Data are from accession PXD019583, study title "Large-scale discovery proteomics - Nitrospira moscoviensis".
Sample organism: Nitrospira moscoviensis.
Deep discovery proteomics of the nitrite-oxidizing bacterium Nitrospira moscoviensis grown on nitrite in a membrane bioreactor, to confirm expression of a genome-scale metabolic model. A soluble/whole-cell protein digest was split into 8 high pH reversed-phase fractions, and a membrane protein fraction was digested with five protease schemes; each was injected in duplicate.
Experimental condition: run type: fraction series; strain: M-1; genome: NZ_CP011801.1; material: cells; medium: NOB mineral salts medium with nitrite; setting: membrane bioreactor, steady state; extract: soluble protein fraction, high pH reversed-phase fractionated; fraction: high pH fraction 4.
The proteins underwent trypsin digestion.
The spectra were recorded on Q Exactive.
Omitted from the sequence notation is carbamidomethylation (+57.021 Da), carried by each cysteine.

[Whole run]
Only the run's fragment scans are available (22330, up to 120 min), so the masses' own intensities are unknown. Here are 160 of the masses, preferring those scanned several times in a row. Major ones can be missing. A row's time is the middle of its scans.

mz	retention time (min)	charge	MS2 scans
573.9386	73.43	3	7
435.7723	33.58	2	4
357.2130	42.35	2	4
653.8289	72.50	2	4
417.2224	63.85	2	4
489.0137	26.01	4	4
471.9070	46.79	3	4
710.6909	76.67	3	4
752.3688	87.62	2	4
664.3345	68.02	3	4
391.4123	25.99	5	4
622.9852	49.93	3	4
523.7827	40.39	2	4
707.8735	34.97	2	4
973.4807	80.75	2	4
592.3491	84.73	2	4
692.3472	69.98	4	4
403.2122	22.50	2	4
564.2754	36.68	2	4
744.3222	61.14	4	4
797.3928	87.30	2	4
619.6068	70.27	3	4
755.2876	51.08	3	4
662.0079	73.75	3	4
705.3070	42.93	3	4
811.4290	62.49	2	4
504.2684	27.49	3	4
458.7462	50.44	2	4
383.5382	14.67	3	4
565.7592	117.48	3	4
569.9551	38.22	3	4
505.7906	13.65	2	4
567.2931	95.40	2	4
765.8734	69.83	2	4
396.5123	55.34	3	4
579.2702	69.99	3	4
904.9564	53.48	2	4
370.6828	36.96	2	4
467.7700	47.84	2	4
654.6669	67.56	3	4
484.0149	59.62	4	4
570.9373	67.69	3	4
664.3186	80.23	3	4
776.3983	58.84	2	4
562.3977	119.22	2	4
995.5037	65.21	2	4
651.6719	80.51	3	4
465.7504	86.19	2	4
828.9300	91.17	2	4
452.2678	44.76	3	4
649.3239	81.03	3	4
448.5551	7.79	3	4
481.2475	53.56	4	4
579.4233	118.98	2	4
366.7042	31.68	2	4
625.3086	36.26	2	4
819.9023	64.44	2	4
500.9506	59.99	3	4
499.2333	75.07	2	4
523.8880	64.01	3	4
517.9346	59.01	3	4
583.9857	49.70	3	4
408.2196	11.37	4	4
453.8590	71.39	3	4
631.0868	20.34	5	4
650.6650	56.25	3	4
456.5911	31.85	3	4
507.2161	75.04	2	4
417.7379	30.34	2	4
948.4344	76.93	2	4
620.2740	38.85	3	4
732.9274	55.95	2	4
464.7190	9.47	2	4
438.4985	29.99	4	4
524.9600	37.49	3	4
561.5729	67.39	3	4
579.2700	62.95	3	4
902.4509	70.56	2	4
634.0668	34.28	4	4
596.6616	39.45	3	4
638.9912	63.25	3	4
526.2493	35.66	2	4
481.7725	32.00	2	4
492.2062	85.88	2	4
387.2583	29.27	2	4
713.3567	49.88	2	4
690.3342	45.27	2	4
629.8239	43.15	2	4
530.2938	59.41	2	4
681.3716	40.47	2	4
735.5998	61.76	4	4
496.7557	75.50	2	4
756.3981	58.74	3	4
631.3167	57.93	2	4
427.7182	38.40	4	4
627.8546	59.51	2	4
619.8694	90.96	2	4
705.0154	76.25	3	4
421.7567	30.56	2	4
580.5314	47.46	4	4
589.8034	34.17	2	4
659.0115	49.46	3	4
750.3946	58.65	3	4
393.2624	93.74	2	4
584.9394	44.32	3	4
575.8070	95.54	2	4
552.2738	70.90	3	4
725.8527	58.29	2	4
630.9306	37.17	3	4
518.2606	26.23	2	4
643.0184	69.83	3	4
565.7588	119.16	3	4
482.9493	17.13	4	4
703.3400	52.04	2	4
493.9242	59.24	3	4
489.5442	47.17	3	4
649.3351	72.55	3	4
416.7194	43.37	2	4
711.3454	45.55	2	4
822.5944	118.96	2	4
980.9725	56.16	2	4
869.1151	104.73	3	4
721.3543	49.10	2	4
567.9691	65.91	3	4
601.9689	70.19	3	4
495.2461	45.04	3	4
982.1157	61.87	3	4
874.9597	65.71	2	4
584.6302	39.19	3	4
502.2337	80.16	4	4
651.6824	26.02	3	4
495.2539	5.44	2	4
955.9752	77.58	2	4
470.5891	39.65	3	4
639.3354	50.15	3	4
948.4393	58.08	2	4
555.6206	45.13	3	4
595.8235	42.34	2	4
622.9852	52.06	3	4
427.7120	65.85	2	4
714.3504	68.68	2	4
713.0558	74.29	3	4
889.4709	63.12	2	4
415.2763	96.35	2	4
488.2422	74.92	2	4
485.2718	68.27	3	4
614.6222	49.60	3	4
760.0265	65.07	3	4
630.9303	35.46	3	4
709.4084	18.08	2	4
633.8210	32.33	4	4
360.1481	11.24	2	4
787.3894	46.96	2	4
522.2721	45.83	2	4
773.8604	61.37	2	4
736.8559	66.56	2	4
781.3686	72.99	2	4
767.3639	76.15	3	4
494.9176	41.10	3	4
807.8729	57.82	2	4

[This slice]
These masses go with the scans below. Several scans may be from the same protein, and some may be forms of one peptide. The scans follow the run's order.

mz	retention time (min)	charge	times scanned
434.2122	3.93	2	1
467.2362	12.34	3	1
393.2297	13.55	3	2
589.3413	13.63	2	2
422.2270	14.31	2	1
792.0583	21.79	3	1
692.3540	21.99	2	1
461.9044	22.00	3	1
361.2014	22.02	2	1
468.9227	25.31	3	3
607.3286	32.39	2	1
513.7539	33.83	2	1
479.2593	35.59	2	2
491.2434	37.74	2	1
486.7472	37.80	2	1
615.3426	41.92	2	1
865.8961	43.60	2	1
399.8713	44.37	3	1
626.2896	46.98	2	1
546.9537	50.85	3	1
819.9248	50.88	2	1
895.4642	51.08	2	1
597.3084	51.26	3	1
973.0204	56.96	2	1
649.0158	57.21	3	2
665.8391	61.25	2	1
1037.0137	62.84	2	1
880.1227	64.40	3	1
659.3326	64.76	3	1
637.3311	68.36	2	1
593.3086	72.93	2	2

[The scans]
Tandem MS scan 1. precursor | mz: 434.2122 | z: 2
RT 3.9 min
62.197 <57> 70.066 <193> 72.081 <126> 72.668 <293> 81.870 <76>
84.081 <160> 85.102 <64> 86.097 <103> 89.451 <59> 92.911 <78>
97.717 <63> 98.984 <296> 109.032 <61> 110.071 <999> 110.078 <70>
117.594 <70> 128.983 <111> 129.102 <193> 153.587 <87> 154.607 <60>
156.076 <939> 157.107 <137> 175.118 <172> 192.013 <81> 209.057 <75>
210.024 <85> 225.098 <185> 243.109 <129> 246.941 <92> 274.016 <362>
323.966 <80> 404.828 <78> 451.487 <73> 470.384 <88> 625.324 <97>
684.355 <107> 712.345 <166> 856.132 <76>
Best match: RPWGQSH
Confidence: 90%
Source protein: PhoH-like protein (ybeZ, A0A0K2GJL4)
Annotated peaks:
ion	m/z
immonium P	70.066
immonium H	110.071
y1	156.076
y2-H2O	225.098
y2	243.109
b5	625.324
a6	684.355
b6	712.345

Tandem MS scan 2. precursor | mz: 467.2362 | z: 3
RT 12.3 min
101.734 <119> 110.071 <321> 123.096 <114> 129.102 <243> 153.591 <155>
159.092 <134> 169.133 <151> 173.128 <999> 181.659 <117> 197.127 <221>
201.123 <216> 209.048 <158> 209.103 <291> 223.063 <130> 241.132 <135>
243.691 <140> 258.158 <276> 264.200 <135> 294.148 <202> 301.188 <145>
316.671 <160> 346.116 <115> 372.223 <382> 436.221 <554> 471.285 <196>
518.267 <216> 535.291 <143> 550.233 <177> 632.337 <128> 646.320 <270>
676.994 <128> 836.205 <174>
Best match: SIAHTGNSPVAAM(+15.99)K
Confidence: 90%
Source protein: GMP synthase [glutamine-hydrolyzing] (guaA, A0A0K2GB03)
Annotated peaks:
ion	m/z
immonium H	110.071
y1-H2O	129.102
int. PV-CO	169.133
a2	173.128
int. PV	197.127
b2	201.123
int. AH	209.103
y2	294.148
y3-CH4SO	301.188
y6²⁺	316.671
y4-CH4SO	372.223
y4	436.221
b11²⁺	518.267
y5	535.291
y6	632.337

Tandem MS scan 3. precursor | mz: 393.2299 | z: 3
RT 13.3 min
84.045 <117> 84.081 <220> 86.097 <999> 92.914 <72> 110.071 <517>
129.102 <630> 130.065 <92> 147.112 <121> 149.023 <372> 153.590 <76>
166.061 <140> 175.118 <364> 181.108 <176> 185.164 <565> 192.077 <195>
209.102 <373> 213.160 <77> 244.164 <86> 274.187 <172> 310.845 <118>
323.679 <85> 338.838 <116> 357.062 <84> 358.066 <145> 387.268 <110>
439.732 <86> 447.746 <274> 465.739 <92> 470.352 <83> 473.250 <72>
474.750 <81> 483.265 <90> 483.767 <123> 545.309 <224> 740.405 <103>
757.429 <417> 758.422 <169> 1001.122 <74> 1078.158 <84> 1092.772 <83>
Best match: VIAHNQQIVR
Confidence: 99%
Source protein: D-beta-D-heptose 7-phosphate kinase, domain I of bifunctional protein HldE (rfaEa, A0A0K2GFG7)
Annotated peaks:
ion	m/z
immonium Q-NH3	84.045
immonium L/I	86.097
immonium H	110.071
y1	175.118
int. AH-CO	181.108
a2	185.164
int. AH	209.102
b2	213.160
y2	274.187
y3	387.268
y7²⁺	447.746
y8-NH3²⁺	474.750
y8²⁺	483.265
y6-NH3	740.405
y6	757.429

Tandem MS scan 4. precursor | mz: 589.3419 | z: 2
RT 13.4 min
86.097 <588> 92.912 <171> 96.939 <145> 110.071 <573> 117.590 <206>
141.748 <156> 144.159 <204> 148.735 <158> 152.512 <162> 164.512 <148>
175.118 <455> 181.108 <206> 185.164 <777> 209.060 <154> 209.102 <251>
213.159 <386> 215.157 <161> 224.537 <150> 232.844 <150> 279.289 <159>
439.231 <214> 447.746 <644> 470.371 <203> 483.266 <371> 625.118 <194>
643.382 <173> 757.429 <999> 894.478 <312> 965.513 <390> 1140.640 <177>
The same neutral mass as scan 3, in a different charge state and at about the same time. Shared peaks include scan 3's b2, y1, y6, y7²⁺ and y8²⁺.
Best match: VIAHNQQIVR
Confidence: 99%
Source protein: D-beta-D-heptose 7-phosphate kinase, domain I of bifunctional protein HldE (rfaEa, A0A0K2GFG7)
Annotated peaks:
ion	m/z
immonium L/I	86.097
immonium H	110.071
y1	175.118
int. AH-CO	181.108
a2	185.164
int. AH	209.102
b2	213.159
y7-NH3²⁺	439.231
y7²⁺	447.746
y8²⁺	483.266
y5	643.382
y6	757.429
y7	894.478
y8	965.513

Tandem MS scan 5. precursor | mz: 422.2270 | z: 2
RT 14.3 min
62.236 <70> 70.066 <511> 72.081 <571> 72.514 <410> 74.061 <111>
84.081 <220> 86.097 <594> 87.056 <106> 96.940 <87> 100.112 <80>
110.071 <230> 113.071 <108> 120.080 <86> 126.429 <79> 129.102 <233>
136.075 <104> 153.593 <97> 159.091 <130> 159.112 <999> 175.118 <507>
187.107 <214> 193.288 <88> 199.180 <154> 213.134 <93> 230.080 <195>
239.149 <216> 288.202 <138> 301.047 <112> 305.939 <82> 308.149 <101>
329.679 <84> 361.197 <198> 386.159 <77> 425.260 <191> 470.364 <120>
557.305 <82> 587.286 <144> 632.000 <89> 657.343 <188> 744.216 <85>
Best match: SVTMHLR
Confidence: 98%
Source protein: Uncharacterized protein (NITMOv2_1400, A0A0K2GB61)
Annotated peaks:
ion	m/z
immonium V	72.081
immonium T	74.061
immonium L/I	86.097
immonium H	110.071
a2	159.112
y1	175.118
b2	187.107
y2	288.202
y3	425.260
y5	657.343

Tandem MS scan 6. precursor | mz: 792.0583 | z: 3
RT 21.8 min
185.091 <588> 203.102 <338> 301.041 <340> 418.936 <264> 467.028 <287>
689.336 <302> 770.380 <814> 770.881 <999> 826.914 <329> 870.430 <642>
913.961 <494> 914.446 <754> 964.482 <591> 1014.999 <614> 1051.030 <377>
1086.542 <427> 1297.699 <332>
Best match: TTAATTSSLPSAPNQGHHGPERR via the M+1 peak
Confidence: 90%
Source protein: Guanylate kinase (gmk, A0A0K2GC13)
Annotated peaks:
ion	m/z
b2-H2O	185.091
b2	203.102
y14²⁺	770.380
y14²⁺ iso1	770.881
y15²⁺	826.914
y16²⁺	870.430
y17²⁺	913.961
y18²⁺	964.482
y19²⁺	1014.999

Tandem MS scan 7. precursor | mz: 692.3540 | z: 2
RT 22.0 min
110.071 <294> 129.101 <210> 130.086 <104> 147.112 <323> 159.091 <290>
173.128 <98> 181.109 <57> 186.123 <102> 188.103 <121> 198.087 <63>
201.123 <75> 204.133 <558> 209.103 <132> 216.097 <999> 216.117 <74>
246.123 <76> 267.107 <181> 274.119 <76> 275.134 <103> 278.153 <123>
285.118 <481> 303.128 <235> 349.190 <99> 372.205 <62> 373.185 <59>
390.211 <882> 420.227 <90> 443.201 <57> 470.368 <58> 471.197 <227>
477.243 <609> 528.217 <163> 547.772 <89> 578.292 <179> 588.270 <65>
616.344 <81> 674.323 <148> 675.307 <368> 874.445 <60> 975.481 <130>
Relative to scan 2, the neutral mass is about 15.99 Da lighter. Shared peaks include that scan's b2. Moved by the same mass: scan 2's y2 to 278.153, y4 to 420.227, y6 to 616.344.
Best match: SIAHTGNSPVAAMK
Confidence: 99%
Source protein: GMP synthase [glutamine-hydrolyzing] (guaA, A0A0K2GB03)
Annotated peaks:
ion	m/z
immonium H	110.071
y1-H2O	129.101
y1-NH3	130.086
y1	147.112
a2	173.128
b2	201.123
y2	278.153
y3	349.190
y4	420.227
y11-H2O²⁺	547.772
y6	616.344
y9	874.445
y10	975.481

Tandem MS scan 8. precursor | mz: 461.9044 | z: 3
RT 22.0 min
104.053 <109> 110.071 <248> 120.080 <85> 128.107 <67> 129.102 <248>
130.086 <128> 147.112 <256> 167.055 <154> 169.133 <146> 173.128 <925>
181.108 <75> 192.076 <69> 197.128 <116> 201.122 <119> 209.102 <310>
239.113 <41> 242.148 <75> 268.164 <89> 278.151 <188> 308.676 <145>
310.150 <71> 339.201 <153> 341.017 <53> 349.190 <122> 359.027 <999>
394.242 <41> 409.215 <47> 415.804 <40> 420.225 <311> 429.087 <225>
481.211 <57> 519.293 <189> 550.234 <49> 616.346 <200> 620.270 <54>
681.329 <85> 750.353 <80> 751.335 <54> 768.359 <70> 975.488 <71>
Same neutral mass as scan 7, at another charge and at about the same time. Recurring here: scan 7's b2, y1, y2, y3, y4, y6 and y10.
Best match: SIAHTGNSPVAAMK
Confidence: 99%
Source protein: GMP synthase [glutamine-hydrolyzing] (guaA, A0A0K2GB03)
Annotated peaks:
ion	m/z
immonium M	104.053
immonium H	110.071
y1-H2O	129.102
y1-NH3	130.086
y1	147.112
int. PV-CO	169.133
a2	173.128
int. AH-CO	181.108
int. PV	197.128
b2	201.122
int. AH	209.102
int. HT	239.113
int. VAA	242.148
int. PVA	268.164
y2	278.151
y6²⁺	308.676
int. AHT	310.150
int. PVAA	339.201
y3	349.190
b4	409.215
y4	420.225
y5	519.293
y6	616.346
b7	681.329
b8-H2O	750.353
b8-NH3	751.335
b8	768.359
y10	975.488

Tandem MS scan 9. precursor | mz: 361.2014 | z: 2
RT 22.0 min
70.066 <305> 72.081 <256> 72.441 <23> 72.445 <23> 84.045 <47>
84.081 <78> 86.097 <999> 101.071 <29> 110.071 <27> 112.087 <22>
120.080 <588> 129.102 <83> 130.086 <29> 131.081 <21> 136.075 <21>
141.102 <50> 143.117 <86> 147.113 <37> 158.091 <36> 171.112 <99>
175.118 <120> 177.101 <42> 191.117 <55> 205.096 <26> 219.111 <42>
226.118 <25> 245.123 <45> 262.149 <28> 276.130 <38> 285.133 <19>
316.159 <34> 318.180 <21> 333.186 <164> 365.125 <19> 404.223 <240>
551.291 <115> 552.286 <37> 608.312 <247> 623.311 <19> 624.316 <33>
Best match: LGFAASR
Confidence: 99%
Source protein: Small ribosomal subunit protein uS4 (rpsD, A0A0K2G9P3)
Annotated peaks:
ion	m/z
immonium L/I	86.097
immonium R-NH3	112.087
immonium F	120.080
a2	143.117
y1-NH3	158.091
b2	171.112
y1	175.118
int. GF-CO	177.101
int. FA-CO	191.117
int. GF	205.096
int. FA	219.111
y2-NH3	245.123
y2	262.149
y3-NH3	316.159
b3	318.180
y3	333.186
y4	404.223
y5	551.291
y6	608.312

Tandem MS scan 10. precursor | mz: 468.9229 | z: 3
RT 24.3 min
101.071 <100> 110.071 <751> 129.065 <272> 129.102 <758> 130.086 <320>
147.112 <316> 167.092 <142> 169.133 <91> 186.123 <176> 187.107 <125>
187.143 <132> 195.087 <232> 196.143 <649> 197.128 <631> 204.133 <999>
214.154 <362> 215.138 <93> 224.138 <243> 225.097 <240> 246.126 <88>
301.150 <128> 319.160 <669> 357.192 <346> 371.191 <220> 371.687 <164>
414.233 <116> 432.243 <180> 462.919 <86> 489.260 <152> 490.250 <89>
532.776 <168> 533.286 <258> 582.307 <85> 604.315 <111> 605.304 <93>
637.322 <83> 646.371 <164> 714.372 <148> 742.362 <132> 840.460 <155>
Best match: QIVSHGHLTLN(+0.98)GK
Confidence: 99%
Source protein: Small ribosomal subunit protein uS4 (rpsD, A0A0K2G9P3)
Annotated peaks:
ion	m/z
a1	101.071
immonium H	110.071
y1-H2O	129.102
y1-NH3	130.086
y1	147.112
int. HG-CO	167.092
y2-H2O	186.123
y2-NH3	187.107
int. LT-CO	187.143
int. HG	195.087
int. LT-H2O	197.128
y2	204.133
a2	214.154
int. LT	215.138
b2-H2O	224.138
int. SH	225.097
y3-H2O	301.150
y3	319.160
b7-H2O²⁺	371.191
b7-NH3²⁺	371.687
y4-H2O	414.233
y4	432.243
parent-H2O³⁺	462.919
y9²⁺	489.260
y10²⁺	532.776
y5	533.286
y11²⁺	582.307
b6-H2O	604.315
b6-NH3	605.304
y6	646.371
b7-NH3	742.362
y8	840.460

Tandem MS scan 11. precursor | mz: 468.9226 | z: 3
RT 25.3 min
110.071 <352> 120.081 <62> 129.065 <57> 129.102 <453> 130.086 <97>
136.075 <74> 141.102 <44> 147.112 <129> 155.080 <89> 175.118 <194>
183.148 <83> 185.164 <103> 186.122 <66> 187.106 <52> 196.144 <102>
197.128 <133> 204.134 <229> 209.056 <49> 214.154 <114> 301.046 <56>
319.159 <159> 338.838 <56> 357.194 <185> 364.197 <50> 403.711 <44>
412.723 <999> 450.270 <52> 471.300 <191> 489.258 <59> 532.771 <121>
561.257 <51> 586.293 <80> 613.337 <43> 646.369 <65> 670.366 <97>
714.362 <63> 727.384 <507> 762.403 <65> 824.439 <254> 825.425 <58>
The same precursor as scan 10. Recurring here: scan 10's y1, y2, y3, y6, y9²⁺ and y10²⁺.
Best match: QIVSHGHLTLN(+0.98)GK
Confidence: 99%
Source protein: Small ribosomal subunit protein uS4 (rpsD, A0A0K2G9P3)
Annotated peaks:
ion	m/z
immonium H	110.071
y1-H2O	129.102
y1-NH3	130.086
y1	147.112
y2-H2O	186.122
y2-NH3	187.106
y2	204.134
a2	214.154
y3	319.159
y9²⁺	489.258
y10²⁺	532.771
y6	646.369

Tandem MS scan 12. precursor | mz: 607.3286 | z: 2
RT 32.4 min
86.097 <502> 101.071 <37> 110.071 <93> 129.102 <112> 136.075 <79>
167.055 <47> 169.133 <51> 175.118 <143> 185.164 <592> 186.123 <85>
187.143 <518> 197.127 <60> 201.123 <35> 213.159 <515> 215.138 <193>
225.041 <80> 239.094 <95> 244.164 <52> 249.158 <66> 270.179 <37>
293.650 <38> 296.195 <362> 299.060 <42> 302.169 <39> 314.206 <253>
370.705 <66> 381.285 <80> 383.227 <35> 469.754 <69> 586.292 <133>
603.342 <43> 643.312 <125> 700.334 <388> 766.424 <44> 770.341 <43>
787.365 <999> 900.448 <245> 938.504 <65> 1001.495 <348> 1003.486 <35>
Best match: VLTISGGPGQER
Confidence: 99%
Source protein: Uncharacterized protein (NITMOv2_2371, A0A0K2GCU6)
Annotated peaks:
ion	m/z
immonium L/I	86.097
immonium Q	101.071
y1	175.118
a2	185.164
int. LT-CO	187.143
int. LT-H2O	197.127
int. IS	201.123
b2	213.159
int. LT	215.138
b3-H2O	296.195
int. TIS	302.169
b3	314.206
y5	586.292
y6	643.312
y7	700.334
y8-NH3	770.341
y8	787.365
y9	900.448
y10	1001.495

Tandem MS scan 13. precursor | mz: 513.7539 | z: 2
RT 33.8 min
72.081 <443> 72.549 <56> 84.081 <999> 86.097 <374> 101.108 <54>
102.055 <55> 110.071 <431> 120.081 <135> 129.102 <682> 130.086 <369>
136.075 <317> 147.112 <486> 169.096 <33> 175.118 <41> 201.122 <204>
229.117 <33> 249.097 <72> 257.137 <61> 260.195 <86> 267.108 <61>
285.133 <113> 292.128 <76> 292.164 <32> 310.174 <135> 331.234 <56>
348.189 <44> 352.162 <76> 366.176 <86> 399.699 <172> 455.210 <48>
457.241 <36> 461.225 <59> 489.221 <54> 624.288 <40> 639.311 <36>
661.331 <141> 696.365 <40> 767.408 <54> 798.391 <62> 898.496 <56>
Best match: VEHFGFYK
Confidence: 99%
Source protein: D-beta-D-heptose 7-phosphate kinase, domain I of bifunctional protein HldE (rfaEa, A0A0K2GFG7)
Annotated peaks:
ion	m/z
immonium V	72.081
immonium K-NH3	84.081
immonium K	101.108
immonium E	102.055
immonium H	110.071
immonium F	120.081
y1-H2O	129.102
y1-NH3	130.086
immonium Y	136.075
y1	147.112
a2	201.122
b2	229.117
int. EH-H2O	249.097
int. HF-CO	257.137
int. EH	267.108
int. HF	285.133
y2-H2O	292.164
y2	310.174
int. FGF	352.162
b3	366.176
y6²⁺	399.699
y7-H2O²⁺	455.210
y3	457.241
int. HFGF	489.221
y5	661.331
y6	798.391
Likely co-fragmented peptide: KGYAYLALK (2+), giving y2 260.195, y3 331.234, b6 696.365, b7 767.408, y8 898.496

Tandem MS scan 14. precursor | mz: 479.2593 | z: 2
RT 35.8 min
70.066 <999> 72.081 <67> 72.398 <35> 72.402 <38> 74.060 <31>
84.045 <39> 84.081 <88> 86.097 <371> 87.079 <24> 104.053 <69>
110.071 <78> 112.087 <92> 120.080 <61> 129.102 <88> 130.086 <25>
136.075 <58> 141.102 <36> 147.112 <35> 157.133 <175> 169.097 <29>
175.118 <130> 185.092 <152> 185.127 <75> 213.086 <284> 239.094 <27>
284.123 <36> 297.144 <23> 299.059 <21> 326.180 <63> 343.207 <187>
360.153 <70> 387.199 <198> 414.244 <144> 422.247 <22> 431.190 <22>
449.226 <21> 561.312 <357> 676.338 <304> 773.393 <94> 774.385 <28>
Best match: LAPDFAPAR
Confidence: 99%
Source protein: Uncharacterized protein (NITMOv2_4861, A0A0K2GK44)
Annotated peaks:
ion	m/z
immonium P	70.066
immonium L/I	86.097
immonium R-NH3	112.087
immonium F	120.080
int. AP-CO	141.102
a2	157.133
int. AP	169.097
y1	175.118
int. PD-CO	185.092
b2	185.127
int. PD	213.086
int. APD	284.123
y3-NH3	326.180
y3	343.207
int. PDF	360.153
y7²⁺	387.199
y4	414.244
int. APDF	431.190
y5	561.312
y6	676.338
y7	773.393

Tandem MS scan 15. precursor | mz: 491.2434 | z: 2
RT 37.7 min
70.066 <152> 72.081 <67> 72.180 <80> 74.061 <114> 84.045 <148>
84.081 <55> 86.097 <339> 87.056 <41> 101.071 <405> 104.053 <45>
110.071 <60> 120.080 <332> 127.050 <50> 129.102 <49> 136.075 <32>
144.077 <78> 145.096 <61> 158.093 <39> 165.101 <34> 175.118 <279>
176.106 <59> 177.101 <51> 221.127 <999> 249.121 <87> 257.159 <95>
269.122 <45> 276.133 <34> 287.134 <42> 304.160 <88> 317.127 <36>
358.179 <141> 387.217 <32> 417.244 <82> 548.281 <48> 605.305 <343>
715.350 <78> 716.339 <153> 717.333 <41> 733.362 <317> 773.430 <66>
Best match: TFQGMIER
Confidence: 99%
Source protein: Guanylate kinase (gmk, A0A0K2GC13)
Annotated peaks:
ion	m/z
a1	74.061
immonium E-H2O	84.045
immonium L/I	86.097
immonium Q	101.071
immonium M	104.053
immonium F	120.080
y1-NH3	158.093
y1	175.118
a2	221.127
b2	249.121
int. FQ	276.133
y2-NH3	287.134
y2	304.160
int. QGM	317.127
y6-H2O²⁺	358.179
y3	417.244
y4	548.281
y5	605.305
y6-H2O	715.350
y6-NH3	716.339
y6	733.362

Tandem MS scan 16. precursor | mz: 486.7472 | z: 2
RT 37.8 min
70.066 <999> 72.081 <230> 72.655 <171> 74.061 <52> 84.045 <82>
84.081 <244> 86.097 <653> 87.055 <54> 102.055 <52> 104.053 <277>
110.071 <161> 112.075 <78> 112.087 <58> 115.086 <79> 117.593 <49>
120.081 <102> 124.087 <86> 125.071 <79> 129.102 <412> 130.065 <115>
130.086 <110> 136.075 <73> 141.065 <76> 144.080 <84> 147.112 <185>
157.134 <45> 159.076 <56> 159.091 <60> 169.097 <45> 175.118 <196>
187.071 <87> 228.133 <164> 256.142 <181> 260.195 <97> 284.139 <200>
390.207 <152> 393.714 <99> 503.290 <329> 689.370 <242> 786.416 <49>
Best match: ADPWLSGAR
Confidence: 99%
Source protein: Diaminopimelate decarboxylase (NITMOv2_3385, A0A0K2GGN1)
Annotated peaks:
ion	m/z
immonium P	70.066
immonium L/I	86.097
immonium R-NH3	112.087
a2	159.076
immonium W	159.091
y1	175.118
b2	187.071
int. PW-CO	256.142
int. PW	284.139
y4	390.207
y7²⁺	393.714
y5	503.290
y6	689.370
y7	786.416

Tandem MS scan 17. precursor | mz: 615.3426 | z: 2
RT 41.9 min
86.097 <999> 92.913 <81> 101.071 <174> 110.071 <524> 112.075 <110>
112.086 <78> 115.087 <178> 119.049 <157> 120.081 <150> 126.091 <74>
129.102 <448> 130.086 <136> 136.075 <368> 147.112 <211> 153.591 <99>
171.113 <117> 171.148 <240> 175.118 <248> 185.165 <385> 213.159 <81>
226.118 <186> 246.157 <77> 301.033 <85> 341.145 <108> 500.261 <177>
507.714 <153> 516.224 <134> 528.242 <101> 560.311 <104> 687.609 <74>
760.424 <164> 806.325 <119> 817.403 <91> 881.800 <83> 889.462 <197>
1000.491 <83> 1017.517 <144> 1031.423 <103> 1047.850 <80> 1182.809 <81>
Best match: IVQESLSNIAR
Confidence: 99%
Source protein: Oxygen sensor histidine kinase NreB (NITMOv2_4018, A0A0K2GII0)
Annotated peaks:
ion	m/z
immonium L/I	86.097
immonium Q	101.071
immonium R-NH3	112.086
y1	175.118
a2	185.165
b2	213.159
y2	246.157
y9-H2O²⁺	500.261
y5	560.311
y7	760.424
y8	889.462
y9-NH3	1000.491
y9	1017.517

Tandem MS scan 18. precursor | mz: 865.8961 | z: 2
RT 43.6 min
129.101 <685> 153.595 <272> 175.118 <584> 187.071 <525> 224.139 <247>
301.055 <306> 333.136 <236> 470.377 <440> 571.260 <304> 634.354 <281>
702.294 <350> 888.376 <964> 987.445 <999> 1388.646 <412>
Best match: GVGEGGSTVVWMSHGDR
Confidence: 90%
Source protein: GMP synthase [glutamine-hydrolyzing] (guaA, A0A0K2GB03)
Annotated peaks:
ion	m/z
a2	129.101
y1	175.118
int. GE	187.071
y5	571.260
y6	702.294
y7	888.376
y8	987.445
y13	1388.646

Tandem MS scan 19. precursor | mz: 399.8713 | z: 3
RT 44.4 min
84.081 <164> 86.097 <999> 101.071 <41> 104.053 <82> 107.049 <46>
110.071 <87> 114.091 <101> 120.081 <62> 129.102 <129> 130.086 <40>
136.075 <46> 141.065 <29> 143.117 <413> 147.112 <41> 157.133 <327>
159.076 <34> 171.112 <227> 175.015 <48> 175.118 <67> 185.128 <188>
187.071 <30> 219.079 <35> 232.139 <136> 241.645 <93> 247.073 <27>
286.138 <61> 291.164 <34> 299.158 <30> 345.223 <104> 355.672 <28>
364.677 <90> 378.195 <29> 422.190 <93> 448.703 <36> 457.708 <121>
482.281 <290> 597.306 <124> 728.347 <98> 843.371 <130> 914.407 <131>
Best match: LAVADMDHLGR
Confidence: 99%
Source protein: Polyamine aminopropyltransferase (speE, A0A0K2GJR7)
Annotated peaks:
ion	m/z
immonium L/I	86.097
immonium M	104.053
immonium H	110.071
int. AV-CO	143.117
a2	157.133
int. AD-CO	159.076
int. AV	171.112
y1	175.118
b2	185.128
int. AD	187.071
int. DM-CO	219.079
y2	232.139
y4²⁺	241.645
int. DM	247.073
int. VAD	286.138
y5²⁺	299.158
y3	345.223
y6-H2O²⁺	355.672
y6²⁺	364.677
y7²⁺	422.190
y8-H2O²⁺	448.703
y8²⁺	457.708
y4	482.281
y5	597.306
y6	728.347
y7	843.371
y8	914.407

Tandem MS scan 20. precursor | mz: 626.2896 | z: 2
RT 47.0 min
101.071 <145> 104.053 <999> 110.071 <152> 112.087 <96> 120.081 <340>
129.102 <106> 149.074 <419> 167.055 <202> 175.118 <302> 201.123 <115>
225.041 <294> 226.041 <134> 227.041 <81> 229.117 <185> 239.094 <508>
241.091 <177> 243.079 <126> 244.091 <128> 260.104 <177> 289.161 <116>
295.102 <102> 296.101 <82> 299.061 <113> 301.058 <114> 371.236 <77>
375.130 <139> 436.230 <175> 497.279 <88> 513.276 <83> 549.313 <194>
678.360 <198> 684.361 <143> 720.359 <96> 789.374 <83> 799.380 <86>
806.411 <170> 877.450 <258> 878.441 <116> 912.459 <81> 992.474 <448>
Best match: MQDAQELFNR
Confidence: 99%
Source protein: Uncharacterized protein (NITMOv2_4861, A0A0K2GK44)
Annotated peaks:
ion	m/z
immonium Q	101.071
immonium M	104.053
immonium R-NH3	112.087
immonium F	120.081
y1	175.118
b2-NH3	243.079
int. QD	244.091
b2	260.104
y2	289.161
b3	375.130
y3	436.230
y4	549.313
y5	678.360
y6-NH3	789.374
y6	806.411
y7	877.450
y8	992.474

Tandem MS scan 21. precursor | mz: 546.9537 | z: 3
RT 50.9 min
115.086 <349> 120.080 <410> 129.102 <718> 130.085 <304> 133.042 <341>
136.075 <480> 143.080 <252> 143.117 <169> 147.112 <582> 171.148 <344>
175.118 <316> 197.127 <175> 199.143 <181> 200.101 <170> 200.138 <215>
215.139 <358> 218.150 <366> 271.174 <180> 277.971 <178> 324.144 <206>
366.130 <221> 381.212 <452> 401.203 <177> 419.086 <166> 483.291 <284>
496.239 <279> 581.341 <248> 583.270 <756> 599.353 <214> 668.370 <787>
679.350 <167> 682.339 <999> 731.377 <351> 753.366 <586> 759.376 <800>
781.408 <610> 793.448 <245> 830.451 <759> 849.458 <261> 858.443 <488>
Best match: LRELSCVVVSDYAK
Confidence: 99%
Source protein: D-beta-D-heptose 7-phosphate kinase, domain I of bifunctional protein HldE (rfaEa, A0A0K2GFG7)
Annotated peaks:
ion	m/z
y1-H2O	129.102
y1-NH3	130.085
immonium C(cam)	133.042
immonium Y	136.075
y1	147.112
int. VV-CO	171.148
int. VV	199.143
y2-H2O	200.138
y2	218.150
int. SDY	366.130
y3	381.212
int. VVSD	401.203
y4	496.239
b5-H2O	581.341
y5	583.270
b5	599.353
y6	682.339
b6	759.376
y7	781.408
a7	830.451
b7	858.443

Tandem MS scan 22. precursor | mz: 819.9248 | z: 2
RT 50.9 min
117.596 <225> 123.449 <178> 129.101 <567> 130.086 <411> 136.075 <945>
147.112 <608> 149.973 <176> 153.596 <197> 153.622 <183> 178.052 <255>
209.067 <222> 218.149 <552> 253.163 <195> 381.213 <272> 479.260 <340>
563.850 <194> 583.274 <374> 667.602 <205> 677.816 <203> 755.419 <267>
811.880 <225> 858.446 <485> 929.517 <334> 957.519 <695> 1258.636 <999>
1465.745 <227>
Same neutral mass as scan 21, at another charge and at about the same time. Recurring here: scan 21's b7, y1, y2, y3 and y5.
Best match: LRELSCVVVSDYAK
Confidence: 90%
Source protein: D-beta-D-heptose 7-phosphate kinase, domain I of bifunctional protein HldE (rfaEa, A0A0K2GFG7)
Annotated peaks:
ion	m/z
y1-H2O	129.101
y1-NH3	130.086
immonium Y	136.075
y1	147.112
y2	218.149
b2-NH3	253.163
y3	381.213
b8²⁺	479.260
y5	583.274
b7	858.446
a8	929.517
b8	957.519
b11	1258.636

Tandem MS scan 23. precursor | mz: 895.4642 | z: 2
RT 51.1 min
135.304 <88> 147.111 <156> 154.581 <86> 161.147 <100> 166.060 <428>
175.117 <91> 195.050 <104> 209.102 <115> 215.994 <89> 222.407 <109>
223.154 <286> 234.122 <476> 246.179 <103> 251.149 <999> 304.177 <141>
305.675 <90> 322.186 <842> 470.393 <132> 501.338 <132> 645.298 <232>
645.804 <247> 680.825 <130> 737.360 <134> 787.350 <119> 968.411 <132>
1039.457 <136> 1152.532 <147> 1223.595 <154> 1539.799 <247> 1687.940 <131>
Best match: IHALCLEAEHDIAAVK
Confidence: 90%
Source protein: Uncharacterized protein (NITMOv2_4861, A0A0K2GK44)
Annotated peaks:
ion	m/z
y1	147.111
int. HA	209.102
a2	223.154
y2	246.179
b2	251.149
b3-H2O	304.177
b3	322.186
y5	501.338
b11²⁺	645.298
b11²⁺ iso1	645.804
b13²⁺	737.360

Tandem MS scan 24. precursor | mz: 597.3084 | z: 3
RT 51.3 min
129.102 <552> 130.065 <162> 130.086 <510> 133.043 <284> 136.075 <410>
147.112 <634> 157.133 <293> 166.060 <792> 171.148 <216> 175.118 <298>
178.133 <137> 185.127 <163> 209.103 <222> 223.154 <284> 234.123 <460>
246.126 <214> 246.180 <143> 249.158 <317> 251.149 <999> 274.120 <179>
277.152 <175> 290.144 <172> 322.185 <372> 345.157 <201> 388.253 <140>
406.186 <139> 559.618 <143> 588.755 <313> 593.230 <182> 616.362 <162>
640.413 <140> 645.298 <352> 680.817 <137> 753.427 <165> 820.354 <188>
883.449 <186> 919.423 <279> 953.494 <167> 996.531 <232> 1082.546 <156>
Same neutral mass as scan 23, at another charge and at about the same time. Recurring here: scan 23's b2, b3, b11²⁺, y1 and y2.
Best match: IHALCLEAEHDIAAVK
Confidence: 99%
Source protein: Uncharacterized protein (NITMOv2_4861, A0A0K2GK44)
Annotated peaks:
ion	m/z
y1-H2O	129.102
y1-NH3	130.086
immonium C(cam)	133.043
y1	147.112
a2	223.154
y2	246.180
b2	251.149
b3	322.185
int. ALC	345.157
y4	388.253
y15³⁺	559.618
y6	616.362
b11²⁺	645.298
y7	753.427
y9	953.494
y10	1082.546

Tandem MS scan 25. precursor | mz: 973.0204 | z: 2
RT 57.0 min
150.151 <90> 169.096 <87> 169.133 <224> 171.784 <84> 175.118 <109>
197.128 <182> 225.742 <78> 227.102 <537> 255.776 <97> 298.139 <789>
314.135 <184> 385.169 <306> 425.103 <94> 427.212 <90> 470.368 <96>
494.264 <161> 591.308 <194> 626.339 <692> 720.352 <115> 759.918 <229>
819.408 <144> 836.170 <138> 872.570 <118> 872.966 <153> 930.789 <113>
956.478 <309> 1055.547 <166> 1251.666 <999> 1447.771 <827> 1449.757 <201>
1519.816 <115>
Best match: ISPEAPVPVVHVESESLR
Confidence: 99%
Source protein: D-beta-D-heptose 7-phosphate kinase, domain I of bifunctional protein HldE (rfaEa, A0A0K2GFG7)
Annotated peaks:
ion	m/z
int. AP	169.096
int. PV-CO	169.133
y1	175.118
int. PV	197.128
int. PE	227.102
int. PEA	298.139
int. SPE	314.135
int. SPEA	385.169
b4	427.212
int. PEAPV	494.264
y5	591.308
y11²⁺	626.339
y6	720.352
y14²⁺	759.918
y7	819.408
y16²⁺	872.966
y8	956.478
y9	1055.547
y11	1251.666
y13	1447.771

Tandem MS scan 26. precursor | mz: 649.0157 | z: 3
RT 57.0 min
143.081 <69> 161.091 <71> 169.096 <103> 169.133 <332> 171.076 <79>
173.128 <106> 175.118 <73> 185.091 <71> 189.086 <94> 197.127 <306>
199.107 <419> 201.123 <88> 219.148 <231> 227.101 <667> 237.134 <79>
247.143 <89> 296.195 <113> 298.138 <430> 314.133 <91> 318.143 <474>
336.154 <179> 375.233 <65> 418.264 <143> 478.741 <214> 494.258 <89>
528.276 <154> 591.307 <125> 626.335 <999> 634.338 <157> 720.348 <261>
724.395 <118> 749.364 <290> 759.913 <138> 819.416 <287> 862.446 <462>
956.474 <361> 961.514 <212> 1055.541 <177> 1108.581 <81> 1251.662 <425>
Same neutral mass as scan 25, in a different charge state and at about the same time. Shared peaks include scan 25's y5, y6, y7, y8, y9, y11, y11²⁺ and y14²⁺.
Best match: ISPEAPVPVVHVESESLR
Confidence: 99%
Source protein: D-beta-D-heptose 7-phosphate kinase, domain I of bifunctional protein HldE (rfaEa, A0A0K2GFG7)
Annotated peaks:
ion	m/z
int. AP	169.096
int. PV-CO	169.133
a2	173.128
y1	175.118
int. SP	185.091
int. PV	197.127
int. PE-CO	199.107
b2	201.123
int. PE	227.101
int. VH	237.134
int. VPV	296.195
int. PEA	298.138
int. SPE	314.133
y3	375.233
y8²⁺	478.741
int. PEAPV	494.258
y9²⁺	528.276
y5	591.307
y11²⁺	626.335
y6	720.348
y13²⁺	724.395
y14²⁺	759.913
y7	819.416
y8	956.474
y9	1055.541
y11	1251.662
Likely co-fragmented peptide: STFVIDTDGTLK (2+), giving b2 189.086, b3 336.154, y4 418.264, y6 634.338, y7 749.364, y8 862.446, y9 961.514, y10 1108.581

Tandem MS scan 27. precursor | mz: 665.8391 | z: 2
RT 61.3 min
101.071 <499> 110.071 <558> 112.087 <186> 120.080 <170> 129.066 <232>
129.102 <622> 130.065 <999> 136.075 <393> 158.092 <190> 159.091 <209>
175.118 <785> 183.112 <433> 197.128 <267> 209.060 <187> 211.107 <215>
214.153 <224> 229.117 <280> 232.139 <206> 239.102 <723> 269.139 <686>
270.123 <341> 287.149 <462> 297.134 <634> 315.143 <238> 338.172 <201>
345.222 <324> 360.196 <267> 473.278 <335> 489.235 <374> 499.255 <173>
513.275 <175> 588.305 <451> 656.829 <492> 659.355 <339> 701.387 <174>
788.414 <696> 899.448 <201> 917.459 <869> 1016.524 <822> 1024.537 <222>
Best match: QWVESLVEQGR
Confidence: 99%
Source protein: Uncharacterized protein (NITMOv2_4861, A0A0K2GK44)
Annotated peaks:
ion	m/z
a1	101.071
immonium R-NH3	112.087
y1-NH3	158.092
immonium W	159.091
y1	175.118
int. VE-H2O	211.107
int. VE	229.117
y2	232.139
a2	287.149
b2-H2O	297.134
b2	315.143
y3	360.196
y4	489.235
y5	588.305
parent-H2O²⁺	656.829
y6	701.387
y7	788.414
y8-H2O	899.448
y8	917.459
y9	1016.524

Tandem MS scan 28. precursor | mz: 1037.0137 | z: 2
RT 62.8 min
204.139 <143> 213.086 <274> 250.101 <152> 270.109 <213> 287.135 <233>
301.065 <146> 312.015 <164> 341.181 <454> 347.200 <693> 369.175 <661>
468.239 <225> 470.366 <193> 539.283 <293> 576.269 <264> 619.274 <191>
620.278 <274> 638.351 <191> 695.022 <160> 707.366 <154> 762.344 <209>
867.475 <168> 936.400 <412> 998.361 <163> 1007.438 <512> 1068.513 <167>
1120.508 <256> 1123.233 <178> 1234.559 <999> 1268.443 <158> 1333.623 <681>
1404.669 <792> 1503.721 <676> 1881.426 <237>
Best match: LSPDGVVAVNLASSGEGGDTAR via the M+1 peak
Confidence: 90%
Source protein: Polyamine aminopropyltransferase (speE, A0A0K2GJR7)
Annotated peaks:
ion	m/z
int. PD	213.086
int. PDG	270.109
y3	347.200
int. PDGV	369.175
int. PDGVV	468.239
int. PDGVVA	539.283
y6	576.269
y8	762.344
y10	936.400
y11	1007.438
y12	1120.508
y13	1234.559
y14	1333.623
y15	1404.669
y16	1503.721

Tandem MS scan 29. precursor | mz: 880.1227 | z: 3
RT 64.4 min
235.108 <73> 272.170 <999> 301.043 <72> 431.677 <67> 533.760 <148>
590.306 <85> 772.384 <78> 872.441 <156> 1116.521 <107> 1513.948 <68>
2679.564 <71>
Best match: KPAAESTSPQSLVLLDEPVTSTDPR
Confidence: 60%
Alternative assignments: other - 40%
Source protein: Endonuclease MutS2 (mutS, A0A0K2GA17), if the peptide is right
Annotated peaks:
ion	m/z
y2	272.170
b11-H2O²⁺	533.760
b12-H2O²⁺	590.306
b8	772.384
y8	872.441
y10	1116.521

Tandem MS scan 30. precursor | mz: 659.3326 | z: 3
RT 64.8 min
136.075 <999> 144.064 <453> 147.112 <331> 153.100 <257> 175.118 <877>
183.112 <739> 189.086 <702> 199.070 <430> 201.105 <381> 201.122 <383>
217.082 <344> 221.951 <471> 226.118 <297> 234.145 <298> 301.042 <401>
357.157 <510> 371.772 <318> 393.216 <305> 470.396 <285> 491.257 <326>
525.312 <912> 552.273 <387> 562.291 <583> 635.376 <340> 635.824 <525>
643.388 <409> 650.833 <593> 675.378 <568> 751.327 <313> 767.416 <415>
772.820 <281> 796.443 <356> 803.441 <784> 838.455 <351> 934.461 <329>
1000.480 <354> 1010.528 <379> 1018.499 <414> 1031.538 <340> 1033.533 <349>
Best match: unknown

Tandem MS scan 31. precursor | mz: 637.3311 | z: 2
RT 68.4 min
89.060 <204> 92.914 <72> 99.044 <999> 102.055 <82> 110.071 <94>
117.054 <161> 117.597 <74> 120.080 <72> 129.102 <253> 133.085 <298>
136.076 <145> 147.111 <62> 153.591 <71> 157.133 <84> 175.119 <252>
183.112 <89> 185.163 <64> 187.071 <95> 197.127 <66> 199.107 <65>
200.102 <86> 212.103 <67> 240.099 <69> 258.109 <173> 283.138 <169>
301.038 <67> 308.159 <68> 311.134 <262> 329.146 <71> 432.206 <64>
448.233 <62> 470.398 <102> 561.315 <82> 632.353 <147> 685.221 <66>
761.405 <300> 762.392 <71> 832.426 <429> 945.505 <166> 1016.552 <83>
Best match: EGAALAEALLCR
Confidence: 99%
Source protein: Endonuclease MutS2 (mutS, A0A0K2GA17)
Annotated peaks:
ion	m/z
a1	102.055
y1	175.119
b2	187.071
int. GAA	200.102
b3-H2O	240.099
b3	258.109
b4-H2O	311.134
b4	329.146
y3	448.233
y4	561.315
y5	632.353
y6	761.405
y7	832.426
y8	945.505
y9	1016.552

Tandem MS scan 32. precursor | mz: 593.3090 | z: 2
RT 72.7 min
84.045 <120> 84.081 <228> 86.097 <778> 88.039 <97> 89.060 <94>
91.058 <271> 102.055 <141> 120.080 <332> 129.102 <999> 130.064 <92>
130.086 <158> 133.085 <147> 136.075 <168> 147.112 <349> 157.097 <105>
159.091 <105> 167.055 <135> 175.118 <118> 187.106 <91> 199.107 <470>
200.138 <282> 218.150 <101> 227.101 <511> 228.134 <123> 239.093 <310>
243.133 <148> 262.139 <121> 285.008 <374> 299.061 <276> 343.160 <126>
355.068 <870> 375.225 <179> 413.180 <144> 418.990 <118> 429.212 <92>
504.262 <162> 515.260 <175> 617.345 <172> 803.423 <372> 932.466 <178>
Best match: GVPEWLELDK
Confidence: 99%
Source protein: Small ribosomal subunit protein uS4 (rpsD, A0A0K2G9P3)
Annotated peaks:
ion	m/z
immonium E-H2O	84.045
immonium K-NH3	84.081
immonium L/I	86.097
immonium D	88.039
immonium E	102.055
a2	129.102
y1-NH3	130.086
y1	147.112
b2	157.097
immonium W	159.091
y2	262.139
y3	375.225
int. PEW	413.180
int. EWL	429.212
y4	504.262
y8²⁺	515.260
y5	617.345
y6	803.423
y7	932.466

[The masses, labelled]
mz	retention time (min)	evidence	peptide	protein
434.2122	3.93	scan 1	RPWGQSH	ybeZ
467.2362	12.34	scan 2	SIAHTGNSPVAAM(+15.99)K	guaA
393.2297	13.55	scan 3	VIAHNQQIVR	rfaEa
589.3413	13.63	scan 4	VIAHNQQIVR	rfaEa
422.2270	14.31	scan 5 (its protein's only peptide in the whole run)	SVTMHLR	Uncharacterized protein (A0A0K2GB61) (rests on one peptide)
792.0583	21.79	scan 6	TTAATTSSLPSAPNQGHHGPERR via the M+1 peak	gmk
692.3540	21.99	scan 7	SIAHTGNSPVAAMK	guaA
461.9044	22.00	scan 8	SIAHTGNSPVAAMK	guaA
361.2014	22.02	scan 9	LGFAASR	rpsD
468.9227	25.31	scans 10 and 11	QIVSHGHLTLN(+0.98)GK	rpsD
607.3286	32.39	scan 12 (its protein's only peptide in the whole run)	VLTISGGPGQER	Uncharacterized protein (A0A0K2GCU6) (rests on one peptide)
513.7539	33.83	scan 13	VEHFGFYK	rfaEa
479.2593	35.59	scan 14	LAPDFAPAR	Uncharacterized protein (A0A0K2GK44)
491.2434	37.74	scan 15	TFQGMIER	gmk
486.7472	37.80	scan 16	ADPWLSGAR	Diaminopimelate decarboxylase (A0A0K2GGN1)
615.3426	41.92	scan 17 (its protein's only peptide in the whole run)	IVQESLSNIAR	Oxygen sensor histidine kinase NreB (A0A0K2GII0) (rests on one peptide)
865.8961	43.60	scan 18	GVGEGGSTVVWMSHGDR	guaA
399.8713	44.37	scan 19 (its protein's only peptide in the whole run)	LAVADMDHLGR	speE (rests on one peptide)
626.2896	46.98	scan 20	MQDAQELFNR	Uncharacterized protein (A0A0K2GK44)
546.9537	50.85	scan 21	LRELSCVVVSDYAK	rfaEa
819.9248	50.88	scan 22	LRELSCVVVSDYAK	rfaEa
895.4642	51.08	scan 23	IHALCLEAEHDIAAVK	Uncharacterized protein (A0A0K2GK44)
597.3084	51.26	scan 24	IHALCLEAEHDIAAVK	Uncharacterized protein (A0A0K2GK44)
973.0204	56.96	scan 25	ISPEAPVPVVHVESESLR	rfaEa
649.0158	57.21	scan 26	ISPEAPVPVVHVESESLR	rfaEa
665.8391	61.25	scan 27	QWVESLVEQGR	Uncharacterized protein (A0A0K2GK44)
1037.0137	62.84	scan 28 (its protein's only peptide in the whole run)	LSPDGVVAVNLASSGEGGDTAR via the M+1 peak	speE (rests on one peptide)
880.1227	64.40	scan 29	KPAAESTSPQSLVLLDEPVTSTDPR (uncertain)	mutS, if the peptide is right
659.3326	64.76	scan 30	unassigned	-
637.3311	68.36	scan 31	EGAALAEALLCR	mutS
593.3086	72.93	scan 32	GVPEWLELDK	rpsD

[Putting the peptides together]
- Scans 2, 7, 8 and 18: 2 peptides of GMP synthase [glutamine-hydrolyzing] (guaA, A0A0K2GB03). These scans cover residues 122-138 and 148-161 of its 518 residues.
- Scans 3, 4, 13, 21, 22, 25 and 26: 4 peptides of D-beta-D-heptose 7-phosphate kinase, domain I of bifunctional protein HldE (rfaEa, A0A0K2GFG7). These scans cover residues 49-66, 127-136, 161-174 and 202-209 of its 338 residues.
- Scans 6 and 15: 2 peptides of Guanylate kinase (gmk, A0A0K2GC13). These scans cover residues 2-24 and 80-87 of its 238 residues.
- Scans 9, 10, 11 and 32: 3 peptides of Small ribosomal subunit protein uS4 (rpsD, A0A0K2G9P3). These scans cover residues 107-113, 118-130 and 168-177 of its 208 residues.
- Scans 14, 20, 23, 24 and 27: 4 peptides of Uncharacterized protein (NITMOv2_4861, A0A0K2GK44). These scans cover residues 67-93, 159-167 and 282-291 of its 351 residues.
- Scans 19 and 28: 2 peptides of Polyamine aminopropyltransferase (speE, A0A0K2GJR7). These scans cover residues 137-147 and 389-410 of its 516 residues.